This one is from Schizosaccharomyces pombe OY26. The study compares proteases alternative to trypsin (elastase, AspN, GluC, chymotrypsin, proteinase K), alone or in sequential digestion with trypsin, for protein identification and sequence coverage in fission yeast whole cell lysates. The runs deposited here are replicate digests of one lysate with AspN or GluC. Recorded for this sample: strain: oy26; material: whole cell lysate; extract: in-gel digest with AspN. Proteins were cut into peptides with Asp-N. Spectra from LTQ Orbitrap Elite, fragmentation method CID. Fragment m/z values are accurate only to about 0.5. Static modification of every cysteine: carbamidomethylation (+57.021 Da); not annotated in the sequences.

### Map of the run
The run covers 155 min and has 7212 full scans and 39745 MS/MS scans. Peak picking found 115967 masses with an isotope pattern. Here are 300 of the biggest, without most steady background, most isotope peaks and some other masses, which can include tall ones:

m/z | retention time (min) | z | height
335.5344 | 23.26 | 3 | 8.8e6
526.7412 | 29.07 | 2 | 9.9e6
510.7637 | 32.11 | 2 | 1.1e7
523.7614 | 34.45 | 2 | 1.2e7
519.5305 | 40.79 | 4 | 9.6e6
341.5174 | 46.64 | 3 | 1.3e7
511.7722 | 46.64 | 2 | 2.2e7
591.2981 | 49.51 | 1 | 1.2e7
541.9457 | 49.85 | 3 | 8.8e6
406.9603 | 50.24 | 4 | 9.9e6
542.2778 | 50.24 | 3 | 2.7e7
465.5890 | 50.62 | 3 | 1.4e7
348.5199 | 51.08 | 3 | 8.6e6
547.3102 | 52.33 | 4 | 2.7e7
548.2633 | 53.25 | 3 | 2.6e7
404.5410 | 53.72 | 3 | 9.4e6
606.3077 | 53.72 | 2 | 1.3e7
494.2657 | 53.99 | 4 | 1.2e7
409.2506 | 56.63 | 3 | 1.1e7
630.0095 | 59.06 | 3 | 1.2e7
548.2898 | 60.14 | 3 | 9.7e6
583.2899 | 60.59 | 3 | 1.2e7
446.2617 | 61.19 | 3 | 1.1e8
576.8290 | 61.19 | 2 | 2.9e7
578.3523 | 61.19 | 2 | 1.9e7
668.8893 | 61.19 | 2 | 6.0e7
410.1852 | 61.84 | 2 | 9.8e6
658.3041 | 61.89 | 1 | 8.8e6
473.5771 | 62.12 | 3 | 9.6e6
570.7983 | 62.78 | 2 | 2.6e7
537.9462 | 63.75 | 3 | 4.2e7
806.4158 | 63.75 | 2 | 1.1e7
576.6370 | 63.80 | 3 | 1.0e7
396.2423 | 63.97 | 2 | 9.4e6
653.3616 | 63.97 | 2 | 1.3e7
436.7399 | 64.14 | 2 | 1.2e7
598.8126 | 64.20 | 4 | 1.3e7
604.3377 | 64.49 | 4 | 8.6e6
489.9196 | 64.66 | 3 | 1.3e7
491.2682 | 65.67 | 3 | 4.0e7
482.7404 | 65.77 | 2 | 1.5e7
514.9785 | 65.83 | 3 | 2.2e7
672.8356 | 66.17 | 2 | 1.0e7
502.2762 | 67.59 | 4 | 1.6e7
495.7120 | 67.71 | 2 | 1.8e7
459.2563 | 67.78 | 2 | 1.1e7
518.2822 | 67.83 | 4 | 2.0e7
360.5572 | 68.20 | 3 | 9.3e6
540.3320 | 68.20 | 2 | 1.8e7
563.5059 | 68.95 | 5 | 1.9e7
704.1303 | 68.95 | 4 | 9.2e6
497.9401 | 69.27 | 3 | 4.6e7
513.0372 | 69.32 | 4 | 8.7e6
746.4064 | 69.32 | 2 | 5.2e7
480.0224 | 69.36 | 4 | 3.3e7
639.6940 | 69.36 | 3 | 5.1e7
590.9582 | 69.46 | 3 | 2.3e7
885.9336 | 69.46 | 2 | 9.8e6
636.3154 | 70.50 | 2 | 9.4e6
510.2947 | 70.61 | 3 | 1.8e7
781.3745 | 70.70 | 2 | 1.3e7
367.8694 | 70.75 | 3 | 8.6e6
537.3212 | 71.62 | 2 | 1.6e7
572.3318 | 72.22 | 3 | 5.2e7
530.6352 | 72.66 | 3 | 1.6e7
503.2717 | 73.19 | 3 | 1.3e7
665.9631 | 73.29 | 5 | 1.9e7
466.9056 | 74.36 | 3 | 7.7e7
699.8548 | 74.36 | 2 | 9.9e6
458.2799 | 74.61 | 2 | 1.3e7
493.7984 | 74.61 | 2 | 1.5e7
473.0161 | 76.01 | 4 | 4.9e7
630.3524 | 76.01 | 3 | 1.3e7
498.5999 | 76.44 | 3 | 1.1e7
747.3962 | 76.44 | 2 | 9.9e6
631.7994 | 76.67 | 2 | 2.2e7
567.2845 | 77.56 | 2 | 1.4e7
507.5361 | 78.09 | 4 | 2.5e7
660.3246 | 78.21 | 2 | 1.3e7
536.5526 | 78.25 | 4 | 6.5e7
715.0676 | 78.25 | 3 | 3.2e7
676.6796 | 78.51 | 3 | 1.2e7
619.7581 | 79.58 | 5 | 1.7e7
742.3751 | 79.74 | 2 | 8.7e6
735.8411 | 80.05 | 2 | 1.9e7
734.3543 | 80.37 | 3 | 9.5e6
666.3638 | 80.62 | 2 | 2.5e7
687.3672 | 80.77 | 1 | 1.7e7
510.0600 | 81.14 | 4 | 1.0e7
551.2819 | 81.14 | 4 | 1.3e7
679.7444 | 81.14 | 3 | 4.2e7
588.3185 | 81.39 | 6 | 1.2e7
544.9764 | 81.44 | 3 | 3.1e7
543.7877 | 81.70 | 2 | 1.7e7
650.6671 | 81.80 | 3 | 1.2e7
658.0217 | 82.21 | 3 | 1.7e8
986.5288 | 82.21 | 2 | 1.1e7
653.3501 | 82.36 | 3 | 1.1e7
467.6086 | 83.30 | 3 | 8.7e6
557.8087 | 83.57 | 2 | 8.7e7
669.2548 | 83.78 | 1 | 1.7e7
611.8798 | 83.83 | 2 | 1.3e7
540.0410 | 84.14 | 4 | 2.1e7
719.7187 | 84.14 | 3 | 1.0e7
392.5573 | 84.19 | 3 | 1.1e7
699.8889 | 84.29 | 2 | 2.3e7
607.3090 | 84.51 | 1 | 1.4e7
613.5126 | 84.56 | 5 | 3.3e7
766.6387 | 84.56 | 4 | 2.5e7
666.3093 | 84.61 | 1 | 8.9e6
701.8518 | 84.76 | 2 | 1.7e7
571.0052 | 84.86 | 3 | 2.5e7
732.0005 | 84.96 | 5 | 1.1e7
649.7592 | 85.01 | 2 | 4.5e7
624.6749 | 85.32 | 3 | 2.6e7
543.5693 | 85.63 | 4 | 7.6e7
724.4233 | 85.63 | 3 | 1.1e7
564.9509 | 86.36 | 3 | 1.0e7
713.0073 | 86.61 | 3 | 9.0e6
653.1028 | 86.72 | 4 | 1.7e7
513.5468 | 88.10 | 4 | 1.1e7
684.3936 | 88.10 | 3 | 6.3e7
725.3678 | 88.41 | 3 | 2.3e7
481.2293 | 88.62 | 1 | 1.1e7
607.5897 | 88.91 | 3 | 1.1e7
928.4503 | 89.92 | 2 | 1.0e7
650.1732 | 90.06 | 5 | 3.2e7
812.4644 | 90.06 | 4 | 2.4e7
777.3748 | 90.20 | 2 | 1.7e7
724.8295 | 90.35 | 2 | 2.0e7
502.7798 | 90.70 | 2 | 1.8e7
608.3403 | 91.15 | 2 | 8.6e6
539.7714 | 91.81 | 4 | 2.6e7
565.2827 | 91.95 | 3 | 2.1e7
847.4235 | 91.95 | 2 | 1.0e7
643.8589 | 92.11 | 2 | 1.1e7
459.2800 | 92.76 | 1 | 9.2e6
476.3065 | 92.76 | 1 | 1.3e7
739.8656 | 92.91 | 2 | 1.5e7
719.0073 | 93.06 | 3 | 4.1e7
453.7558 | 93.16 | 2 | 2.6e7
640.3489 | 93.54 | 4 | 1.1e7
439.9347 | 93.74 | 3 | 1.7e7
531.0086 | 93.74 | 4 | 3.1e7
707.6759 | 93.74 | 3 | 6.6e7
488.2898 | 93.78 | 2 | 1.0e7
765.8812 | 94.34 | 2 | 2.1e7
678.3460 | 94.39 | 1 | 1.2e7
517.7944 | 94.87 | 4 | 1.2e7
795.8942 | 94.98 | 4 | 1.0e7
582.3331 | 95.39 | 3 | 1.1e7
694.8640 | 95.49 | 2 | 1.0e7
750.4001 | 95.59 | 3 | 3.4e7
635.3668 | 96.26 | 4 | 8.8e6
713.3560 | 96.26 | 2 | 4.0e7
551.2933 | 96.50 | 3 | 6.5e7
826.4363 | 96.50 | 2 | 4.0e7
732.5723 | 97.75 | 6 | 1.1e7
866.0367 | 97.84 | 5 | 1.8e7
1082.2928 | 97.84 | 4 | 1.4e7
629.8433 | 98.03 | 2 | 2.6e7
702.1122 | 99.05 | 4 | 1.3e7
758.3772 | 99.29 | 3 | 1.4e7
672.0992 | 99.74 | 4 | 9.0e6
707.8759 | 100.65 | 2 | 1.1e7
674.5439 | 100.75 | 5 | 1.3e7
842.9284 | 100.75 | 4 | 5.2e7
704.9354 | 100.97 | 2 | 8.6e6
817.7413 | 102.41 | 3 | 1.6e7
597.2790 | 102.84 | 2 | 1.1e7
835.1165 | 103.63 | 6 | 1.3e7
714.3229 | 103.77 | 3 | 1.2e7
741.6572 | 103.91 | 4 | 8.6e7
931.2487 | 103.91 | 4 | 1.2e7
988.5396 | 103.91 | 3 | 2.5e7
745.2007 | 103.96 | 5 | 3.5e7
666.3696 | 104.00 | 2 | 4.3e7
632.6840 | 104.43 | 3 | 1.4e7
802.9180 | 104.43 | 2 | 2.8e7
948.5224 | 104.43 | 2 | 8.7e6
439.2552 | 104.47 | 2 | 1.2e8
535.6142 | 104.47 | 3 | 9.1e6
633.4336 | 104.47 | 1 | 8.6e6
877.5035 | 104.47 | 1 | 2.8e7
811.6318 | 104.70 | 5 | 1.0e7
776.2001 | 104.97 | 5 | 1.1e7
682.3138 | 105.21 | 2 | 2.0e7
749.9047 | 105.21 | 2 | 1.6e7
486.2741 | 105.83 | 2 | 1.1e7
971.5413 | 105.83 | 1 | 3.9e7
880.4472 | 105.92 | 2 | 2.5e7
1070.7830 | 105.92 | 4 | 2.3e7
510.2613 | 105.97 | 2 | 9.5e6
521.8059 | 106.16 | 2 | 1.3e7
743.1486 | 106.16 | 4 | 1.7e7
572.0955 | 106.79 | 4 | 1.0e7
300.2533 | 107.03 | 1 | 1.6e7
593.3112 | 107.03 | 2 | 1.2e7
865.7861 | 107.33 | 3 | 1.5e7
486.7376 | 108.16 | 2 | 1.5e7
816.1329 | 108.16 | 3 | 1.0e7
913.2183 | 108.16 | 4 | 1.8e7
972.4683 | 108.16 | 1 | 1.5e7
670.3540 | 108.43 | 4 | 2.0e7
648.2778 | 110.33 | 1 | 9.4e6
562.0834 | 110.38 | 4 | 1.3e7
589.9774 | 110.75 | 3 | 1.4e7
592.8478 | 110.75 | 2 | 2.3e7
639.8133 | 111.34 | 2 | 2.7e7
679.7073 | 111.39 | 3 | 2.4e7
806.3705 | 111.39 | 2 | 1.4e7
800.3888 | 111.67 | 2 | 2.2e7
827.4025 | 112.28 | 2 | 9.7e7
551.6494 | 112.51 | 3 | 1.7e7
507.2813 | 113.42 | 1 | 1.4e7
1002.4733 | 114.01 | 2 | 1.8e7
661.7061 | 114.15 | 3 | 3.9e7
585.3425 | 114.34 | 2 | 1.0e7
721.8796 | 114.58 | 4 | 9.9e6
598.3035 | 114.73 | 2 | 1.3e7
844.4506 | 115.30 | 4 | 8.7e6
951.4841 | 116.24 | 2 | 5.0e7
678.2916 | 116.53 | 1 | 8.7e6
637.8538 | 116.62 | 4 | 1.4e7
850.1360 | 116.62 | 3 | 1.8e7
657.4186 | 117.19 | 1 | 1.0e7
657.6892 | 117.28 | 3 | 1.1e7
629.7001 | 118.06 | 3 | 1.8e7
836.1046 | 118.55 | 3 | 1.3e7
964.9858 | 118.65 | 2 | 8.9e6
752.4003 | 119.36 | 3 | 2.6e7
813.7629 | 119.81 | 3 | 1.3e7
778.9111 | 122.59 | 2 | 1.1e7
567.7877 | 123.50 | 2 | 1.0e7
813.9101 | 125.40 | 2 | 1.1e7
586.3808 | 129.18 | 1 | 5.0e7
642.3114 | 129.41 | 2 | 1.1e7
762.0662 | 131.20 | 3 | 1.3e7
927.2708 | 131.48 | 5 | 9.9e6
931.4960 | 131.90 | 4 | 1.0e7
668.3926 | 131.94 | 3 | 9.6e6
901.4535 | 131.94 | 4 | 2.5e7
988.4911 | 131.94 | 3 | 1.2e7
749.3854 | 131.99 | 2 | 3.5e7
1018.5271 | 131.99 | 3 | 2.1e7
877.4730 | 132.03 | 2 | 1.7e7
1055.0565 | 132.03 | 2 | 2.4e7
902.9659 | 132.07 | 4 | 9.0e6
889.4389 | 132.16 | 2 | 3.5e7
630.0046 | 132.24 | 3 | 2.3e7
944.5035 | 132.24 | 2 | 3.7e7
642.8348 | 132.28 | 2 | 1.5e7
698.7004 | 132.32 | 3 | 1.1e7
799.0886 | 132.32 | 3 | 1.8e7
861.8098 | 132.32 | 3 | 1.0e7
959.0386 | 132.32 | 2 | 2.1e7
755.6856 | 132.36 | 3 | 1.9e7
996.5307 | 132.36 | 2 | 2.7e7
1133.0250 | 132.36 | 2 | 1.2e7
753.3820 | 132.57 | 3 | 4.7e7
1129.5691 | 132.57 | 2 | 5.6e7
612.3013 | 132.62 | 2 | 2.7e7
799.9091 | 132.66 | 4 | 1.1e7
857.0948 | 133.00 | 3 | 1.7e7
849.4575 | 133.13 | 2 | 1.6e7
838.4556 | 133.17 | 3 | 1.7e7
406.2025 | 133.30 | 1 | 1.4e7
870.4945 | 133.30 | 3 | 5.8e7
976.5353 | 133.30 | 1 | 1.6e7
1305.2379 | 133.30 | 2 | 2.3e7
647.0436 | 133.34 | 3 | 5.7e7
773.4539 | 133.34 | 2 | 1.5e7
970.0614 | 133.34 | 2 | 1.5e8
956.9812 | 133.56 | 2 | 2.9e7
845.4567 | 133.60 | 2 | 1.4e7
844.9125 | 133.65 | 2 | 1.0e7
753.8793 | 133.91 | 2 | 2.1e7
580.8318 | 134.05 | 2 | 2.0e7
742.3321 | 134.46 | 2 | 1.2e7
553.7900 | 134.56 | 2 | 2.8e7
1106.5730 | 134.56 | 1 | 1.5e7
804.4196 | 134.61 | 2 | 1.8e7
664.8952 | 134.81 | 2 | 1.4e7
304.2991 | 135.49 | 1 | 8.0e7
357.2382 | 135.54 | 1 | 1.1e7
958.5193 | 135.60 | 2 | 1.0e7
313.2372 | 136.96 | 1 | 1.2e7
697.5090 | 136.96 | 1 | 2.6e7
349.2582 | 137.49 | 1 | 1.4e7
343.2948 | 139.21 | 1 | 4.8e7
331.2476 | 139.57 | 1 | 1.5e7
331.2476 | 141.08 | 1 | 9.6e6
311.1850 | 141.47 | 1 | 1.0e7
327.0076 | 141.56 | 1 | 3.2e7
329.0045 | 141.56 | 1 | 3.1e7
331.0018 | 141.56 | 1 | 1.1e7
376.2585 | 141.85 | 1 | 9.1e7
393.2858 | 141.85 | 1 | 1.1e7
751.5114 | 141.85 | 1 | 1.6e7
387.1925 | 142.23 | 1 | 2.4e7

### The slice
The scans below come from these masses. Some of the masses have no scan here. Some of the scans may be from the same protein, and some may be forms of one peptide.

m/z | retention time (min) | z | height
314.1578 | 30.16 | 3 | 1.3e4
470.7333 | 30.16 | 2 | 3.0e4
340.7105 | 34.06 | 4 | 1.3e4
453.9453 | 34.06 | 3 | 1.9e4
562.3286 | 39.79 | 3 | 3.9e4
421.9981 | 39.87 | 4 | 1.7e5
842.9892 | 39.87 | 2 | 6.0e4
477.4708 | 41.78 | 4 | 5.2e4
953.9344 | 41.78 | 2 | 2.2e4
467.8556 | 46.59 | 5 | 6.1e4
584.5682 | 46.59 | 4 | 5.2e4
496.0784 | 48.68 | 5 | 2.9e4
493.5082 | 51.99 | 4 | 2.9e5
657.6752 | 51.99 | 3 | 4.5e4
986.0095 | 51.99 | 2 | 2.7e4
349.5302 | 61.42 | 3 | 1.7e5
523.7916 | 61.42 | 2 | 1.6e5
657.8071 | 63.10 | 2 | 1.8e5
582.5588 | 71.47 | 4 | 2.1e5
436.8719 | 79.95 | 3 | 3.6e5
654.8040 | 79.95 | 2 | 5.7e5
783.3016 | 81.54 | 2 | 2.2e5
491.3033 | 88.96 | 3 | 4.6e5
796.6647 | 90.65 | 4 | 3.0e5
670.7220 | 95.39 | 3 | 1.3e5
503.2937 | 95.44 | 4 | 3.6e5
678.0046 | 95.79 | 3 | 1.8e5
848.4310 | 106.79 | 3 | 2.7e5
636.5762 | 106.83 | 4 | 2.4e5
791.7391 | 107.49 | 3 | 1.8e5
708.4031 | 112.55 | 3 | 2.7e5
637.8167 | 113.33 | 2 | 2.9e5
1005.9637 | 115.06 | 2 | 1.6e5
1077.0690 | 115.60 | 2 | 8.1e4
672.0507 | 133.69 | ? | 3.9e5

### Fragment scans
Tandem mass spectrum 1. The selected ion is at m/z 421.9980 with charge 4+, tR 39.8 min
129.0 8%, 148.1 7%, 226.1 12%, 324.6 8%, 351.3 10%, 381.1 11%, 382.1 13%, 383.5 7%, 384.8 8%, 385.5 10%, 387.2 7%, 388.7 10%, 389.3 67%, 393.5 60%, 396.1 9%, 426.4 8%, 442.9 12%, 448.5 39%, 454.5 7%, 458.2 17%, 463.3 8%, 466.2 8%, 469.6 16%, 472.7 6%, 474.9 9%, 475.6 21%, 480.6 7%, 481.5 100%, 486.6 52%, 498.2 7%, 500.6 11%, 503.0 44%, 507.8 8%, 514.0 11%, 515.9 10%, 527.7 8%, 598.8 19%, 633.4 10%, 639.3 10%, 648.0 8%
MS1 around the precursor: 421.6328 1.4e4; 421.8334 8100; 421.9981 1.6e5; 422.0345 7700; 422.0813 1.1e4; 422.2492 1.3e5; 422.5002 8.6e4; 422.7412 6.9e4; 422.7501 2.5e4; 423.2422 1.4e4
Proposed peptide: DKVALRQLKGSNKVE [firm, 99%]
From: DNA-directed RNA polymerase I subunit rpa1 (rpa1, P15398)
Marked peaks: {"148.1": "y1", "226.1": "b2-18", "381.1": "y7^2 or y10-18^3", "387.2": "y10^3", "448.5": "y12^3", "481.5": "y13^3", "598.8": "b11^2", "633.4": "y6"}

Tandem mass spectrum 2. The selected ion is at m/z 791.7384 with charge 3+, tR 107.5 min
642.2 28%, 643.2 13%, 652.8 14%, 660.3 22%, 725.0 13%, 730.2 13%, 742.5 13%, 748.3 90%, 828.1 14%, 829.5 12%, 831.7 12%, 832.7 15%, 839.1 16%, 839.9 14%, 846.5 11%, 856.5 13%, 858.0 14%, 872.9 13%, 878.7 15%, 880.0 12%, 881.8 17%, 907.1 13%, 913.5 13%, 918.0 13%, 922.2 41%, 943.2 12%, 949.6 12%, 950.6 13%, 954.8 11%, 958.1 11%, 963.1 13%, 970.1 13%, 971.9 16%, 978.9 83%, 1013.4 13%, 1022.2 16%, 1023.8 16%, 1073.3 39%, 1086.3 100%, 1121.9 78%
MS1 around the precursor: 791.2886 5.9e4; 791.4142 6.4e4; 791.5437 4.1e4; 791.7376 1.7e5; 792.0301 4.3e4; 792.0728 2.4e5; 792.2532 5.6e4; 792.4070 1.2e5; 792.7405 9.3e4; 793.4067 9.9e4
Proposed peptide: DIVFNYASSKKISEEMISQAI [good, 90%]
From: Probable mannosyl-oligosaccharide glucosidase (SPAC6G10.09, O14255)
Marked peaks: {"748.3": "b20^3", "856.5": "b15^2", "922.2": "b16^2", "978.9": "b17^2", "1022.2": "b18^2", "1023.8": "y18^2", "1073.3": "y19^2", "1086.3": "b19^2", "1121.9": "b20^2"}

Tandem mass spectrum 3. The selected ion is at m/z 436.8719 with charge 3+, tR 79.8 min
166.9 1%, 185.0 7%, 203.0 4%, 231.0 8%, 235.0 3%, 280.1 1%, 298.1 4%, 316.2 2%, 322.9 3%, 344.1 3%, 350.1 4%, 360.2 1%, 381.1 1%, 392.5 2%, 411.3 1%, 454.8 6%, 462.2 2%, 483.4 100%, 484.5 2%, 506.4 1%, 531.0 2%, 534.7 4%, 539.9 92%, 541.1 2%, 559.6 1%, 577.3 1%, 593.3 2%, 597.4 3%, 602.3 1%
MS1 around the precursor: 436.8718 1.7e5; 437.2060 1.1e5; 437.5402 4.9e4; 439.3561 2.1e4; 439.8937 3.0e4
Proposed peptide: DDIGAFGWKHY [good, 90%]
From: Probable mannosyl-oligosaccharide glucosidase (SPAC6G10.09, O14255)
Marked peaks: {"203.0": "a2", "344.1": "b3", "454.8": "y7^2", "483.4": "y8^2", "539.9": "y9^2", "597.4": "y10^2"}

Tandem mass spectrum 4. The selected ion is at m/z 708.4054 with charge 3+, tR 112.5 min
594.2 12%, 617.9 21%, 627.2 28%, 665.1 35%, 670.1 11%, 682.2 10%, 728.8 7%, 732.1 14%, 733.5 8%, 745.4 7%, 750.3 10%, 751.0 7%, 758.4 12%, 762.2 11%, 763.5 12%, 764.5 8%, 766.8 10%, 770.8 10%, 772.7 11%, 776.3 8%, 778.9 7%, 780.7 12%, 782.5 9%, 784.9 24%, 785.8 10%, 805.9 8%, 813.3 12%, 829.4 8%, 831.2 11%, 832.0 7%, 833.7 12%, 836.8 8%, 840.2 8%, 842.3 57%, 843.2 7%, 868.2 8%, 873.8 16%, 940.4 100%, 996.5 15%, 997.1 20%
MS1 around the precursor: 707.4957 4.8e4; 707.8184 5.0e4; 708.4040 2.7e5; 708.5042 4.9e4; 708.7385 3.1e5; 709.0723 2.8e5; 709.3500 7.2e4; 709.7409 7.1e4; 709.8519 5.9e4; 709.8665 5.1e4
Proposed peptide: DVDDVEKISVKQIVNPVLL [good, 90%]
From: DNA-directed RNA polymerase I subunit rpa1 (rpa1, P15398)
Marked peaks: {"665.1": "b18^3", "784.9": "b14^2", "840.2": "y15^2", "842.3": "b15^2", "940.4": "b17^2", "996.5": "b18^2"}

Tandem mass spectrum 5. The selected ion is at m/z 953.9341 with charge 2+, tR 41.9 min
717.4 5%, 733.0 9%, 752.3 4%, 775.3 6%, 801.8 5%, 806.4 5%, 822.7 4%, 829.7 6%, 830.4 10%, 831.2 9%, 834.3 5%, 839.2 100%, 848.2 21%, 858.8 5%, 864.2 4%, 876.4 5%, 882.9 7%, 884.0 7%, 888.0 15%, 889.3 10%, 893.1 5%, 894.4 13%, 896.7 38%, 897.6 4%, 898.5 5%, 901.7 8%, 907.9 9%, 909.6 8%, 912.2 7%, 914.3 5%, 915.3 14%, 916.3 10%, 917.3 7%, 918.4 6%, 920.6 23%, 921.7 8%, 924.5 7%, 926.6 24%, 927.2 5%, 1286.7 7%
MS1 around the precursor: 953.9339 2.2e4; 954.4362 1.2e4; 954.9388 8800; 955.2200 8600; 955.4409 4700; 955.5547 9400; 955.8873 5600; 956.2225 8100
Proposed peptide: DDYARFSKMRHSAEHG [good, 90%]
From: Probable mannosyl-oligosaccharide glucosidase (SPAC6G10.09, O14255)
Marked peaks: {"775.3": "y7-18", "839.2": "y14^2", "896.7": "y15^2", "924.5": "y8", "1286.7": "y11"}

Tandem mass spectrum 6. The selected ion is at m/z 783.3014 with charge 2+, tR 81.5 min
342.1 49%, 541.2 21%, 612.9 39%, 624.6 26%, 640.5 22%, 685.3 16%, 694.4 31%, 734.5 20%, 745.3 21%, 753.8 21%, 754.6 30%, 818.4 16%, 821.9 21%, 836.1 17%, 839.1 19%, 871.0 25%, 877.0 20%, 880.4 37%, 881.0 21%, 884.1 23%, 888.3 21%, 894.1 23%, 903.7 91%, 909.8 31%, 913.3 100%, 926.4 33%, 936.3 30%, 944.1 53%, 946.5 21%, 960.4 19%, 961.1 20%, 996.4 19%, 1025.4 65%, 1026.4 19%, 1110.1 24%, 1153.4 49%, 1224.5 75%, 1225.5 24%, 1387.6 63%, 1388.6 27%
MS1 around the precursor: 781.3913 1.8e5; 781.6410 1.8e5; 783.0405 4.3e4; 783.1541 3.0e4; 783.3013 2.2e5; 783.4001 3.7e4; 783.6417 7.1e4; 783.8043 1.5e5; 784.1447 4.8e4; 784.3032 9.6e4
Proposed peptide: DNHWDEEVQAYC [good, 90%]
From: Probable mannosyl-oligosaccharide glucosidase (SPAC6G10.09, O14255)
Marked peaks: {"342.1": "y2", "541.2": "y4", "612.9": "b10^2", "694.4": "b11^2", "926.4": "b7", "996.4": "y8-17", "1025.4": "b8", "1026.4": "b8 isotope", "1153.4": "b9", "1224.5": "b10", "1225.5": "b10 isotope", "1387.6": "b11", "1388.6": "b11 isotope"}

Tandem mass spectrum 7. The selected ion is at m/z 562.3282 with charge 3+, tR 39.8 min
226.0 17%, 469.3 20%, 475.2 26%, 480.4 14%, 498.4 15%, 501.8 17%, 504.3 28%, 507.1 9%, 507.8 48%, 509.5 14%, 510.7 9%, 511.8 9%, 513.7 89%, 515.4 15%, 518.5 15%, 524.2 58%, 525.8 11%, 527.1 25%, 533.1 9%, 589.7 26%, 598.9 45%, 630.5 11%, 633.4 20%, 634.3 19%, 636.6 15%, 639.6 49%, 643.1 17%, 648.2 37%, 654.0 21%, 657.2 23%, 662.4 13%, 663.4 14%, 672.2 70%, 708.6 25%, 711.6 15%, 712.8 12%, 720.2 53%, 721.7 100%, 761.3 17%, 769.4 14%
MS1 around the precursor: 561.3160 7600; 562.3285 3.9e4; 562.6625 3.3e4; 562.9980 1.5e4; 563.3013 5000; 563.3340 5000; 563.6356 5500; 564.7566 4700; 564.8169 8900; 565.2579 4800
Proposed peptide: DKVALRQLKGSNKVE [firm, 99%]
From: DNA-directed RNA polymerase I subunit rpa1 (rpa1, P15398)
Marked peaks: {"226.0": "b2-18", "501.8": "y9^2", "524.2": "y14^3", "527.1": "b5 or b9^2", "598.9": "b11^2", "633.4": "y6", "636.6": "y11^2", "672.2": "y12^2", "720.2": "b13^2", "721.7": "y13^2", "761.3": "y7", "769.4": "b14^2"}

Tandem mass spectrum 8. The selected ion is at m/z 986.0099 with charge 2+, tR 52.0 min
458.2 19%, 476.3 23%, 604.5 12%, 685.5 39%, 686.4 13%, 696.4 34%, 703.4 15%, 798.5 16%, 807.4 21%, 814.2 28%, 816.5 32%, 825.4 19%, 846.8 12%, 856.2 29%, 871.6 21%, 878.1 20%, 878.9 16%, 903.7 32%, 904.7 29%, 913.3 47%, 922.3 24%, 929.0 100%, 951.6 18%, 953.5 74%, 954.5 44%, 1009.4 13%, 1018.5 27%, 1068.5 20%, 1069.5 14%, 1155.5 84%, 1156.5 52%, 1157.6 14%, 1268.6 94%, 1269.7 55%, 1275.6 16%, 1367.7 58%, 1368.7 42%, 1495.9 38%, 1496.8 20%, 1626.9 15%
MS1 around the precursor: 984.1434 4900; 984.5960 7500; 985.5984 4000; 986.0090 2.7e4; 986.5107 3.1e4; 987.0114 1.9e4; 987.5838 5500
Proposed peptide: DTKMKVISDKEGYESLK [firm, 99%]
From: Probable mannosyl-oligosaccharide glucosidase (SPAC6G10.09, O14255)
Marked peaks: {"458.2": "b4-18", "476.3": "b4 or y4", "604.5": "b5", "696.4": "y6", "703.4": "b6", "798.5": "b7-18", "807.4": "y7-18", "814.2": "y14^2", "816.5": "b7", "825.4": "y7", "878.1": "y15^2", "953.5": "y8", "954.5": "y8 isotope", "1018.5": "b9", "1068.5": "y9", "1069.5": "y9 isotope", "1155.5": "y10", "1156.5": "y10 isotope", "1268.6": "y11", "1269.7": "y11 isotope", "1275.6": "b11", "1367.7": "y12", "1368.7": "y12 isotope", "1495.9": "y13", "1496.8": "y13 isotope", "1626.9": "y14"}

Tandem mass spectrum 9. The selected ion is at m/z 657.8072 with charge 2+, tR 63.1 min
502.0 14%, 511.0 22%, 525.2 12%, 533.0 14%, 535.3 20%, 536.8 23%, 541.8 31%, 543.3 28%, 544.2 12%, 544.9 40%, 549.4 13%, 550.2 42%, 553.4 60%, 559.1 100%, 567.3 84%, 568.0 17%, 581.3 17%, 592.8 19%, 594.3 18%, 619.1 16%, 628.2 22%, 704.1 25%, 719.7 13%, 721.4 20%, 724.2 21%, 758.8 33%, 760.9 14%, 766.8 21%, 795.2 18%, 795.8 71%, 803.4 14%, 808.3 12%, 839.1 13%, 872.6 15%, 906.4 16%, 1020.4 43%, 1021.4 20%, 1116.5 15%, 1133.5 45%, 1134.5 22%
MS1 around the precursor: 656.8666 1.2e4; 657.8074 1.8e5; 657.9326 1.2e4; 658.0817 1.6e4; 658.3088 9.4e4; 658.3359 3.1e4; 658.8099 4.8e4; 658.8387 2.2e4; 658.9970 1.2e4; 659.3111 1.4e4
Proposed peptide: DNLNHPTNGGLY [good, 90%]
From: DNA-directed RNA polymerase I subunit rpa1 (rpa1, P15398)
Marked peaks: {"543.3": "y10^2", "567.3": "b11^2", "594.3": "b5", "721.4": "y7", "906.4": "b8", "1020.4": "b10", "1021.4": "b10 isotope", "1116.5": "b11-17", "1133.5": "b11", "1134.5": "b11 isotope"}

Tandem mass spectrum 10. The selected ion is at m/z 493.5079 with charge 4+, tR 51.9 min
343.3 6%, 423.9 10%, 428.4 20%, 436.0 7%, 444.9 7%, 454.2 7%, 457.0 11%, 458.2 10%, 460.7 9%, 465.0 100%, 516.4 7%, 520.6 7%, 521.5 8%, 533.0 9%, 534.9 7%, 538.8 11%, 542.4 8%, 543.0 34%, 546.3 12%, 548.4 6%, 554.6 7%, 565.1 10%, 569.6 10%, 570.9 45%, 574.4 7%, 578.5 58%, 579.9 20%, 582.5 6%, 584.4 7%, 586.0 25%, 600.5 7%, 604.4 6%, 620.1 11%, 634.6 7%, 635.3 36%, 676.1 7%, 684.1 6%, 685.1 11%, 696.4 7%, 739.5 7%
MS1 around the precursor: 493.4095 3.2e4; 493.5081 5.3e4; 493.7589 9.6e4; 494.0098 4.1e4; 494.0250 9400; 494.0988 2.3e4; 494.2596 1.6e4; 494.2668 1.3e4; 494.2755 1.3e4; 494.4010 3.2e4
Proposed peptide: DTKMKVISDKEGYESLK [firm, 99%]
From: Probable mannosyl-oligosaccharide glucosidase (SPAC6G10.09, O14255)
Marked peaks: {"423.9": "y11^3", "534.9": "y9^2", "543.0": "y14^3", "578.5": "y10^2", "604.4": "b5", "635.3": "y11^2", "696.4": "y6"}

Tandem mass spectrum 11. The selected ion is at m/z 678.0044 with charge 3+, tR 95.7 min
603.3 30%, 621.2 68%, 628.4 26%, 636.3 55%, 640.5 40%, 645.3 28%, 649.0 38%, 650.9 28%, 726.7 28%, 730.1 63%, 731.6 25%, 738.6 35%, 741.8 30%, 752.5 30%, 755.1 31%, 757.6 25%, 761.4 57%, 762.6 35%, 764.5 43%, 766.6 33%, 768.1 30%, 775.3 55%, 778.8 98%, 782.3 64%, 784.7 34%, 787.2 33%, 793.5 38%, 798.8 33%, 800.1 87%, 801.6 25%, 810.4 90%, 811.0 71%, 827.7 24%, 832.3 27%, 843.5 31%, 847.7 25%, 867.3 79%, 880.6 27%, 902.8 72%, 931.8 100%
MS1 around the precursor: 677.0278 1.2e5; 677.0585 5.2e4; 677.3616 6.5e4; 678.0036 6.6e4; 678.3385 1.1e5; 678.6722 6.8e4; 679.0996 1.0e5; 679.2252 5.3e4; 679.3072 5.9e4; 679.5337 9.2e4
Proposed peptide: DLALGPYLKNSVCATCHL [good, 90%]
From: DNA-directed RNA polymerase I subunit rpa1 (rpa1, P15398)
Marked peaks: {"636.3": "b12^2", "761.4": "y6", "801.6": "y14-18^2", "810.4": "y14^2", "843.5": "b8", "902.8": "y16^2"}

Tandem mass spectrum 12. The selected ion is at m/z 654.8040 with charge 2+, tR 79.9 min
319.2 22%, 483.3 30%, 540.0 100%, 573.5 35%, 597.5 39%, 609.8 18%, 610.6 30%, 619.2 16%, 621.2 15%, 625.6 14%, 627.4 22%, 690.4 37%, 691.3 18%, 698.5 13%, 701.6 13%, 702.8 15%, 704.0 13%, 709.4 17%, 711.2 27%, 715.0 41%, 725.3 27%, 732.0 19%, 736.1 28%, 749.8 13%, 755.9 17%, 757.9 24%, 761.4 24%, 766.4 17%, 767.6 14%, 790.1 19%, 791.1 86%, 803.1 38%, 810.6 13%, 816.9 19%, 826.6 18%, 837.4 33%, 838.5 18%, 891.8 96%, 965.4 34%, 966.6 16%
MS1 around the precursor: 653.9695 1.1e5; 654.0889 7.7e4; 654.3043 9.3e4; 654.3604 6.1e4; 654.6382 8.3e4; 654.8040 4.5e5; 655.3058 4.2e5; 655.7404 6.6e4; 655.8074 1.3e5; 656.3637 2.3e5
Same neutral mass as scan 3, in a different charge state and at about the same time. The peaks in common include scan 3's y8^2, y9^2 and y10^2.
Proposed peptide: DDIGAFGWKHY [firm, 99%]
From: Probable mannosyl-oligosaccharide glucosidase (SPAC6G10.09, O14255)
Marked peaks: {"319.2": "y2", "483.3": "y8^2", "540.0": "y9^2", "597.5": "y10^2", "619.2": "b6", "690.4": "y5", "691.3": "y5 isotope", "837.4": "y6", "838.5": "y6 isotope", "965.4": "y8"}

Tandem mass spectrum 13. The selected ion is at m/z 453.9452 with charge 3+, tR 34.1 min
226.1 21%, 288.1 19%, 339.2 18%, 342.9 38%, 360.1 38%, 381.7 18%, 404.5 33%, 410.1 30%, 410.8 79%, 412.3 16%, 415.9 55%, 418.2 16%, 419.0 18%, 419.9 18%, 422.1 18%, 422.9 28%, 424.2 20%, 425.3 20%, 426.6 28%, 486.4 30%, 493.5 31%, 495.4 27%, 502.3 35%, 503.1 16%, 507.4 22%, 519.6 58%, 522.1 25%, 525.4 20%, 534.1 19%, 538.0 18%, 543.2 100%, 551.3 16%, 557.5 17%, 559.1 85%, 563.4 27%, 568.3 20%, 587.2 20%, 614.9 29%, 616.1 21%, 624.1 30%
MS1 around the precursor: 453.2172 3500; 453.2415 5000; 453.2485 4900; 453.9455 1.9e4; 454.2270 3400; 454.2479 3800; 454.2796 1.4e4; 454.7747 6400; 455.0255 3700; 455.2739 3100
Proposed peptide: DKLIASKKESKL [firm, 99%]
From: DNA-directed RNA polymerase I subunit rpa1 (rpa1, P15398)
Marked peaks: {"226.1": "b2-18", "339.2": "b3-18", "415.9": "y11^3", "502.3": "y9^2", "507.4": "b9^2", "559.1": "y10^2", "614.9": "b11^2"}

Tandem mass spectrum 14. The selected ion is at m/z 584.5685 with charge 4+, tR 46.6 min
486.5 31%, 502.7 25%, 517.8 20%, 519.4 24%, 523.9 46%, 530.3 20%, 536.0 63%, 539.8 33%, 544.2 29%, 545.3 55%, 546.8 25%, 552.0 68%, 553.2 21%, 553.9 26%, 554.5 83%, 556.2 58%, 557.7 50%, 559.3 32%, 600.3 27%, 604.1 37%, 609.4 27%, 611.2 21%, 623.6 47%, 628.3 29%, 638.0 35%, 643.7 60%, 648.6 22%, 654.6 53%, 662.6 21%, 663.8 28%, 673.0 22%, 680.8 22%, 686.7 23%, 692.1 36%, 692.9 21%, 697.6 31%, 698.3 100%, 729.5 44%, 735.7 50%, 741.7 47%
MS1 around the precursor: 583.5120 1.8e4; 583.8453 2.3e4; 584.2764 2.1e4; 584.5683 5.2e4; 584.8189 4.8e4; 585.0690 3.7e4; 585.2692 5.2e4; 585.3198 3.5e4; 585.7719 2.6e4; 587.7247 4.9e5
Proposed peptide: DEYTQKNPDKLIASKKESKL [firm, 99%]
From: DNA-directed RNA polymerase I subunit rpa1 (rpa1, P15398)
Marked peaks: no assignments

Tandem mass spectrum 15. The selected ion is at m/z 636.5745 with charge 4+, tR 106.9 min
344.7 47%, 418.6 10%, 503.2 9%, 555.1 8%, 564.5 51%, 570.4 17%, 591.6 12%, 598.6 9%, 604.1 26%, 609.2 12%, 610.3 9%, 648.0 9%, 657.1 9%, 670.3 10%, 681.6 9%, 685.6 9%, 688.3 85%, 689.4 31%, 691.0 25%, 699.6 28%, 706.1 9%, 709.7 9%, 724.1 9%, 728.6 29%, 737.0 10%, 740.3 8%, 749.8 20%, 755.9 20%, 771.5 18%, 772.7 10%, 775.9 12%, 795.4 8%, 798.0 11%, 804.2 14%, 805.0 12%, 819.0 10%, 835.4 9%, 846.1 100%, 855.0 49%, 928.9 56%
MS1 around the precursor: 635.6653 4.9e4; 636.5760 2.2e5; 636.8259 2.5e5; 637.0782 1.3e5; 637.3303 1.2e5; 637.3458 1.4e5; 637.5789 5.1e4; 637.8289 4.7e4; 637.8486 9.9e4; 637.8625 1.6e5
Proposed peptide: DKNLQEFEEKFQATFPLKAPY [good, 90%]
From: Probable mannosyl-oligosaccharide glucosidase (SPAC6G10.09, O14255)
Marked peaks: {"344.7": "y6^2", "418.6": "y7^2", "503.2": "b8^2", "591.6": "y5", "688.3": "y6", "689.4": "y6 isotope", "706.1": "y12^2", "728.6": "b6", "835.4": "y14^2", "846.1": "b14-18^2", "855.0": "b14^2", "928.9": "b15^2"}

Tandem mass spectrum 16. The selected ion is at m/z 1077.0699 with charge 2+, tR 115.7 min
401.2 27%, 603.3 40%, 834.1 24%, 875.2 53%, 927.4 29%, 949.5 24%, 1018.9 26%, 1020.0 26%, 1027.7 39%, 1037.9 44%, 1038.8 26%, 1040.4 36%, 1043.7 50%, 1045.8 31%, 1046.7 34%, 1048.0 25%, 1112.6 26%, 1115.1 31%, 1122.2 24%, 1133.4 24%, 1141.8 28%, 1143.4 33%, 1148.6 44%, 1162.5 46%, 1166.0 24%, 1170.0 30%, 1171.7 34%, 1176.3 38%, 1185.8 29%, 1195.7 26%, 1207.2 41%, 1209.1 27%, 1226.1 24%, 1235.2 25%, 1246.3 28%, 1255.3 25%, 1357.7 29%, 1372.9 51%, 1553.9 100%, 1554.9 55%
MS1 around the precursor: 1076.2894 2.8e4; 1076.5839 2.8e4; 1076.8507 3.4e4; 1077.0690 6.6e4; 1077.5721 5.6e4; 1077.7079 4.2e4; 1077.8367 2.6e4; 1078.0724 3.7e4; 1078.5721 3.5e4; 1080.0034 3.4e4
Proposed peptide: (+42.01)-MNIAQPVSSEIKSVKFGIY [tentative, 50%]
From: DNA-directed RNA polymerase I subunit rpa1 (rpa1, P15398), if the peptide is right
Marked peaks: {"401.2": "b3", "1195.7": "b11-17", "1357.7": "y12", "1553.9": "y14", "1554.9": "y14 isotope"}

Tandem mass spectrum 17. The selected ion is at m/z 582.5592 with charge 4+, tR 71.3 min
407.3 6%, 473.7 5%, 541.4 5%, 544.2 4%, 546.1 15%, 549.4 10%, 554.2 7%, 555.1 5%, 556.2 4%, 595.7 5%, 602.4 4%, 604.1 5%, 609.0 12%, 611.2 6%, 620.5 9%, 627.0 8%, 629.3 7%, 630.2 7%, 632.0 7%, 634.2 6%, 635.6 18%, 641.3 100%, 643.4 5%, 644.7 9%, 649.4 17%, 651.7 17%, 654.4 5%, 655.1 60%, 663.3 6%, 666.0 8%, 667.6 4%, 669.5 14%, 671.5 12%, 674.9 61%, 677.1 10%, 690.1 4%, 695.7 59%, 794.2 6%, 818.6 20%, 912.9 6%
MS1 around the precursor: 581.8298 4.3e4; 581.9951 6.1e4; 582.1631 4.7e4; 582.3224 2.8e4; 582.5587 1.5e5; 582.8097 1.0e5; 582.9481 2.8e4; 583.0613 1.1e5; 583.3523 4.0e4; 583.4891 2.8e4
Proposed peptide: DKYPPSRYLGSVSEKFQRAV [good, 85%]
From: DNA-directed RNA polymerase I subunit rpa1 (rpa1, P15398)
Marked peaks: {"407.3": "b3", "602.4": "y5-18", "609.0": "y16^3", "620.5": "y5", "641.3": "y17^3", "695.7": "y18^3"}

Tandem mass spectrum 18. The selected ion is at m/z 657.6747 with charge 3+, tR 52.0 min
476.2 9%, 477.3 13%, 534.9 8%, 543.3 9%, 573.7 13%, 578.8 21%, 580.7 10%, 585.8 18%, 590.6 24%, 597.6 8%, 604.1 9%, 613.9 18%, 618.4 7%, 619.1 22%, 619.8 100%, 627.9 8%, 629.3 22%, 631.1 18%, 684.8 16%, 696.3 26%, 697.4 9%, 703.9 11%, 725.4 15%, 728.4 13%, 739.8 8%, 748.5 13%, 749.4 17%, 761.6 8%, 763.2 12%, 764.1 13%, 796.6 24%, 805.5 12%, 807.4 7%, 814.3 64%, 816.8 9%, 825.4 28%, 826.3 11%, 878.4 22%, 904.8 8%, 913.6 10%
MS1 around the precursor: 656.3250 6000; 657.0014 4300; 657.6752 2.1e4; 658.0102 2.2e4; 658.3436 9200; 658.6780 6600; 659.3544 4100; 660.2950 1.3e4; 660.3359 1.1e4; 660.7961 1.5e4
Same neutral mass as scan 8, at another charge and at about the same time. The peaks in common include that scan's y6, y7 and y14^2.
Proposed peptide: DTKMKVISDKEGYESLK [firm, 99%]
From: Probable mannosyl-oligosaccharide glucosidase (SPAC6G10.09, O14255)
Marked peaks: {"476.2": "y4 or b4", "477.3": "y8^2", "534.9": "y9^2", "619.8": "y16^3", "696.3": "y6", "697.4": "y6 isotope", "748.5": "y13^2 or b13^2", "807.4": "y7-18", "814.3": "y14^2", "825.4": "y7", "826.3": "y7 isotope"}

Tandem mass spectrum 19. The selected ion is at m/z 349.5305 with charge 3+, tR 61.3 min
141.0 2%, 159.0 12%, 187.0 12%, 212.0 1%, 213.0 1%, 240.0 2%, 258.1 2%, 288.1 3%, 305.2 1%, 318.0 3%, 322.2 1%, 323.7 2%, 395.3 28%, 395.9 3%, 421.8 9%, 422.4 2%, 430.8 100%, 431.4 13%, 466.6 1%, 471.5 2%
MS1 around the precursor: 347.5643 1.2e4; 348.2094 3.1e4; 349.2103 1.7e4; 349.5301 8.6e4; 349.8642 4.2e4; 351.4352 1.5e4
Proposed peptide: DAATLMRIR [firm, 99%]
From: DNA-directed RNA polymerase I subunit rpa1 (rpa1, P15398)
Marked peaks: {"159.0": "a2", "187.0": "b2", "395.3": "y6^2", "421.8": "y7-18^2", "430.8": "y7^2"}

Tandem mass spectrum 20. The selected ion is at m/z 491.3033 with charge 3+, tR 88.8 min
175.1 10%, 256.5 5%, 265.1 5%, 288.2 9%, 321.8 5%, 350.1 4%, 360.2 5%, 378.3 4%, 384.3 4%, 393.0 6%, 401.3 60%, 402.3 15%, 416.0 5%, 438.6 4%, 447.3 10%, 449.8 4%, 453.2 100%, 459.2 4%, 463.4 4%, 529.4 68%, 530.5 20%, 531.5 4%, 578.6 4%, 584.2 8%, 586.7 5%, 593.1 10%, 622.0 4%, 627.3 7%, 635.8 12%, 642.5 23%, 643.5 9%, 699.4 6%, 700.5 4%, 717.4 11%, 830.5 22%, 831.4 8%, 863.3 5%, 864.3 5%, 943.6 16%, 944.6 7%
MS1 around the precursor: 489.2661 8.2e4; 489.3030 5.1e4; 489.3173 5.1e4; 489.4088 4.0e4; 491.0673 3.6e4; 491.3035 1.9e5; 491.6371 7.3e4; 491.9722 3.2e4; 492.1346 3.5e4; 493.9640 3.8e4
Proposed peptide: DSGRLTSLLKLIR [firm, 99%]
From: Probable mannosyl-oligosaccharide glucosidase (SPAC6G10.09, O14255)
Marked peaks: {"175.1": "y1", "288.2": "y2", "321.8": "y5^2", "378.3": "y6^2", "384.3": "y3-17", "401.3": "y3", "402.3": "y3 isotope", "416.0": "b8^2", "447.3": "y12-18^3 or y12-17^3", "453.2": "y12^3", "529.4": "y4", "530.5": "y4 isotope", "593.1": "b11^2", "635.8": "y11^2", "642.5": "y5", "643.5": "y5 isotope", "699.4": "b7-18", "700.5": "b7-18 isotope", "717.4": "b7", "830.5": "b8", "831.4": "b8 isotope", "943.6": "b9 or y8"}

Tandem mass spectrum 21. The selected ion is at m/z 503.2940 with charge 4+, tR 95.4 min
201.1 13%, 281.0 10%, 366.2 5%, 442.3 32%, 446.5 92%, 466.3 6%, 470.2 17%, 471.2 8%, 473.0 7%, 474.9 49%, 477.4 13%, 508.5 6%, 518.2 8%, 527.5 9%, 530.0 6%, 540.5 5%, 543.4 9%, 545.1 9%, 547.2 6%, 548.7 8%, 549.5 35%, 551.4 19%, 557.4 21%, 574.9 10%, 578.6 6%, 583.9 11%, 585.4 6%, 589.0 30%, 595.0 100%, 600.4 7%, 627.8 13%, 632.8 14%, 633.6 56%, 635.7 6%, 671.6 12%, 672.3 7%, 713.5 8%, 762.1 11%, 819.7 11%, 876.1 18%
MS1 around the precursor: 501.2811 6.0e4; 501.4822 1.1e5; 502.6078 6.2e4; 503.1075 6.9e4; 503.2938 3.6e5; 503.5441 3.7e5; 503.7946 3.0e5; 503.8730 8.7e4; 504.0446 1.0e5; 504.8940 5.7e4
Proposed peptide: DLHTRLSETLLARMIKL [firm, 99%]
From: BAG family molecular chaperone regulator 1B (bag102, O59739)
Marked peaks: {"201.1": "a2", "366.2": "b3", "518.2": "b9-18^2", "527.5": "b9^2", "530.0": "y9^2", "574.9": "b10-18^2", "583.9": "b10^2", "585.4": "y10-18^2", "632.8": "y16^3", "713.5": "y6-18", "819.7": "b14^2", "876.1": "b15^2"}

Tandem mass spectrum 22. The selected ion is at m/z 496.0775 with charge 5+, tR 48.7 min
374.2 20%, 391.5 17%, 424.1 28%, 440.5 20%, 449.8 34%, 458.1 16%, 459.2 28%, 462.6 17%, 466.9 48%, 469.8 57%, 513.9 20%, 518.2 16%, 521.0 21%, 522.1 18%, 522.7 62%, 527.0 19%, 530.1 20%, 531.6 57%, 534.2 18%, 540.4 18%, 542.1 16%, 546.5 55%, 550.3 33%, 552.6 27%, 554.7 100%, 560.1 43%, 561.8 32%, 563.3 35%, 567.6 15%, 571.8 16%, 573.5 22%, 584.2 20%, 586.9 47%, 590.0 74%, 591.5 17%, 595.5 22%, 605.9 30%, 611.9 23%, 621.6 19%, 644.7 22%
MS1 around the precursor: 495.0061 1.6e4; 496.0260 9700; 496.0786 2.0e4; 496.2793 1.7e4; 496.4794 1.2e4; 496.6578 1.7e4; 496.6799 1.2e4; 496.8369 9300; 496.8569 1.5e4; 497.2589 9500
Proposed peptide: DFKERKLLEKQNTVSISERR [fair, 75%] or LESKVVTRRTGSGNNYRVGLRN [speculative, 10%]
From: DNA-directed RNA polymerase I subunit rpa1 (rpa1, P15398), if the peptide is right
Marked peaks under the best match: {"374.2": "b3-17 or y6^2", "595.5": "y10^2"}

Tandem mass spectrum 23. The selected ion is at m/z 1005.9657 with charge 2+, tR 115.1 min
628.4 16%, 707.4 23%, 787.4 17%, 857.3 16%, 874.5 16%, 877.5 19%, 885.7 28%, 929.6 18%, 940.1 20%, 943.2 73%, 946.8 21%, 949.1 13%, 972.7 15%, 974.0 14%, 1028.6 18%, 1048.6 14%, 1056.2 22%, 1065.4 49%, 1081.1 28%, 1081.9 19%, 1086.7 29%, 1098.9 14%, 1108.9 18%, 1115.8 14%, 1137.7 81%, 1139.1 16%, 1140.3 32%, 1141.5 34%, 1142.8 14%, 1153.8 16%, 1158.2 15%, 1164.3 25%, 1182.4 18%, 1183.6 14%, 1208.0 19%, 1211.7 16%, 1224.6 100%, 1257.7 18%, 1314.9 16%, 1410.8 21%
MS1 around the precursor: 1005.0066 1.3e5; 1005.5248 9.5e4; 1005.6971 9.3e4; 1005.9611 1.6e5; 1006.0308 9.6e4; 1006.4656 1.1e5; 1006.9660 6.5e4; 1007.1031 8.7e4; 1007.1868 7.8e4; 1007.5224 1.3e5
Proposed peptide: DENELWSPYGIRSLSMN [good, 90%]
From: Probable mannosyl-oligosaccharide glucosidase (SPAC6G10.09, O14255)
Marked peaks: {"707.4": "y6", "787.4": "b6", "874.5": "b7", "877.5": "y8", "1137.7": "y10", "1224.6": "y11", "1410.8": "y12"}

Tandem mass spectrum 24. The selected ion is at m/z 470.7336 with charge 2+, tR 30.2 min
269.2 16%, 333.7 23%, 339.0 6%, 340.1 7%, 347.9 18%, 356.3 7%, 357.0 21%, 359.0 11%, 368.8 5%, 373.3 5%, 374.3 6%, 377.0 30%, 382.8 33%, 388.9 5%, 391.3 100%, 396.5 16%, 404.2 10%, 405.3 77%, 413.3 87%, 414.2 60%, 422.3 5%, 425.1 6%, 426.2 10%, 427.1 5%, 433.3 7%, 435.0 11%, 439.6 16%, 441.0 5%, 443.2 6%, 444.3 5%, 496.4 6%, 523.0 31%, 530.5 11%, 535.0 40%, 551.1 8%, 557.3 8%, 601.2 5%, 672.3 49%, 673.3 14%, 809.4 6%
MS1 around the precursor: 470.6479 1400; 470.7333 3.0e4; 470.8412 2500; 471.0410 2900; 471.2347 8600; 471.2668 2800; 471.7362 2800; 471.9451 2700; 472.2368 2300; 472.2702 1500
Proposed peptide: DSRQNAHI [good, 90%]
From: DNA-directed RNA polymerase I subunit rpa1 (rpa1, P15398)
Marked peaks: {"269.2": "y2", "340.1": "y3", "359.0": "b3", "404.2": "y7-18^2", "405.3": "b7^2", "413.3": "y7^2", "601.2": "b5", "672.3": "b6", "673.3": "b6 isotope", "809.4": "b7"}

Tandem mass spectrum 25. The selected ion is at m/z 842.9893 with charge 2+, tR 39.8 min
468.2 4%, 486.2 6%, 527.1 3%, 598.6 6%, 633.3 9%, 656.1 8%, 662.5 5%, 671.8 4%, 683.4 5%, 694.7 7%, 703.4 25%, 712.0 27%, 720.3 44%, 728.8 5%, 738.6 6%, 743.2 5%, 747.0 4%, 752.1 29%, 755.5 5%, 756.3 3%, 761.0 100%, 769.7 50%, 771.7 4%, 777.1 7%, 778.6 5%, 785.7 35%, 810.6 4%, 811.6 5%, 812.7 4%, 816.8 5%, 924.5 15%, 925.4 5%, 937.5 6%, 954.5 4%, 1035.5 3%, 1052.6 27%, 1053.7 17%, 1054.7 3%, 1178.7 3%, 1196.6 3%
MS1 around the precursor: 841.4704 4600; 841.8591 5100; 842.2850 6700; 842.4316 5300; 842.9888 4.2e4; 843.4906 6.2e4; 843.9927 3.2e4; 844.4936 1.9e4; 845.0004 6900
The same neutral mass as scan 7, in a different charge state and at about the same time. Shared peaks include scan 7's b13^2, b14^2 and y6.
Proposed peptide: DKVALRQLKGSNKVE [firm, 99%]
From: DNA-directed RNA polymerase I subunit rpa1 (rpa1, P15398)
Marked peaks: {"633.3": "y6", "683.4": "b6", "720.3": "b13^2", "743.2": "y7-18", "769.7": "b14^2", "785.7": "y14^2", "811.6": "b7", "924.5": "b8", "925.4": "b8 isotope", "1035.5": "b9-17", "1052.6": "b9", "1053.7": "b9 isotope", "1178.7": "b11-18", "1196.6": "b11"}

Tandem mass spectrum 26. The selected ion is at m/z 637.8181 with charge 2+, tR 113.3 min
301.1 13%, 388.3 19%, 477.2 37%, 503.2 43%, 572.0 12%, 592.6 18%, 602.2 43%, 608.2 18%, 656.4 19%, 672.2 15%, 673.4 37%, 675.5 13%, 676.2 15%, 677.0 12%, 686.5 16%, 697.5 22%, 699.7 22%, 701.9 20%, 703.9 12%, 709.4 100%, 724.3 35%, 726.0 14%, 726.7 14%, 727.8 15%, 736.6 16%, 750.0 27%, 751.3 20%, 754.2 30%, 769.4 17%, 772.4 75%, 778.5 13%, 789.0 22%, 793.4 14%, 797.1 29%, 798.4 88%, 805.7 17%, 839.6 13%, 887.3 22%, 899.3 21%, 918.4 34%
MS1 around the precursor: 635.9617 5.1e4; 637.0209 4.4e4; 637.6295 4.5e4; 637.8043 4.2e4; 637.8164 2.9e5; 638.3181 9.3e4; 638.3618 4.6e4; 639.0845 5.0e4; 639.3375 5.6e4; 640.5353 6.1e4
Proposed peptide: DIFTPVVDSPAN [firm, 99%]
From: DNA-directed RNA polymerase I subunit rpa1 (rpa1, P15398)
Marked peaks: {"301.1": "y3", "477.2": "b4", "503.2": "y5", "602.2": "y6", "673.4": "b6", "772.4": "b7", "798.4": "y8", "887.3": "b8", "899.3": "y9"}

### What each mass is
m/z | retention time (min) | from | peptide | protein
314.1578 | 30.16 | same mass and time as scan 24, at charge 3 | DSRQNAHI | rpa1
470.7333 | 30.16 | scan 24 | DSRQNAHI | rpa1
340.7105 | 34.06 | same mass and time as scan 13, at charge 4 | DKLIASKKESKL | rpa1
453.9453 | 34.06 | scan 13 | DKLIASKKESKL | rpa1
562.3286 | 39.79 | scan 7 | DKVALRQLKGSNKVE | rpa1
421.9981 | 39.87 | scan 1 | DKVALRQLKGSNKVE | rpa1
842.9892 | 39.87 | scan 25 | DKVALRQLKGSNKVE | rpa1
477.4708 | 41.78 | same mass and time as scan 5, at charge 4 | DDYARFSKMRHSAEHG | SPAC6G10.09
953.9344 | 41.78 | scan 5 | DDYARFSKMRHSAEHG | SPAC6G10.09
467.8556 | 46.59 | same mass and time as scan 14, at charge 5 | DEYTQKNPDKLIASKKESKL | rpa1
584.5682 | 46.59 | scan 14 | DEYTQKNPDKLIASKKESKL | rpa1
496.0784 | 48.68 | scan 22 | DFKERKLLEKQNTVSISERR (uncertain) | rpa1, if the peptide is right
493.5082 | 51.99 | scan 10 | DTKMKVISDKEGYESLK | SPAC6G10.09
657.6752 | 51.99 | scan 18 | DTKMKVISDKEGYESLK | SPAC6G10.09
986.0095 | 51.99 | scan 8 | DTKMKVISDKEGYESLK | SPAC6G10.09
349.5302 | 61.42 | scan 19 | DAATLMRIR | rpa1
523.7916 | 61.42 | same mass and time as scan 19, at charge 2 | DAATLMRIR | rpa1
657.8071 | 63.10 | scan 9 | DNLNHPTNGGLY | rpa1
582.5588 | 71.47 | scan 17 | DKYPPSRYLGSVSEKFQRAV | rpa1
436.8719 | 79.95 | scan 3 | DDIGAFGWKHY | SPAC6G10.09
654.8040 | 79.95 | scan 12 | DDIGAFGWKHY | SPAC6G10.09
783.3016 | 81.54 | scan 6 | DNHWDEEVQAYC | SPAC6G10.09
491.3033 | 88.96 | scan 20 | DSGRLTSLLKLIR | SPAC6G10.09
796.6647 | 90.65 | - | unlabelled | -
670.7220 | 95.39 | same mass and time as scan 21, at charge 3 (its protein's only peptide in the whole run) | DLHTRLSETLLARMIKL | bag102 (rests on one peptide)
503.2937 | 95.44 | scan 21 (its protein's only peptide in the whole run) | DLHTRLSETLLARMIKL | bag102 (rests on one peptide)
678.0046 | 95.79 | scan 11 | DLALGPYLKNSVCATCHL | rpa1
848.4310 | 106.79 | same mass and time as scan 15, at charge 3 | DKNLQEFEEKFQATFPLKAPY | SPAC6G10.09
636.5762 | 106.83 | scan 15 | DKNLQEFEEKFQATFPLKAPY | SPAC6G10.09
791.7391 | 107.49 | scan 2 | DIVFNYASSKKISEEMISQAI | SPAC6G10.09
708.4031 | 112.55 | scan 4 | DVDDVEKISVKQIVNPVLL | rpa1
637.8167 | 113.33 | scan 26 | DIFTPVVDSPAN | rpa1
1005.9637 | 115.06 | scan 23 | DENELWSPYGIRSLSMN | SPAC6G10.09
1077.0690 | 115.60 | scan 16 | (+42.01)-MNIAQPVSSEIKSVKFGIY (only a guess) | rpa1, if the peptide is right
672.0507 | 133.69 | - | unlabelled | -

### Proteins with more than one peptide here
- Scans 1, 4, 7, 9, 11, 13, 14, 17, 19, 24, 25 and 26: 10 peptides of DNA-directed RNA polymerase I subunit rpa1 (rpa1, P15398). These scans cover residues 20-68, 174-182, 192-199, 1126-1165, 1410-1424 and 1678-1689 of its 1689 residues. Scans 16 and 22 may belong here too.
- Scans 2, 3, 5, 6, 8, 10, 12, 15, 18, 20 and 23: 8 peptides of Probable mannosyl-oligosaccharide glucosidase (SPAC6G10.09, O14255). These scans cover residues 73-99, 236-252, 286-327, 637-648 and 680-709 of its 808 residues.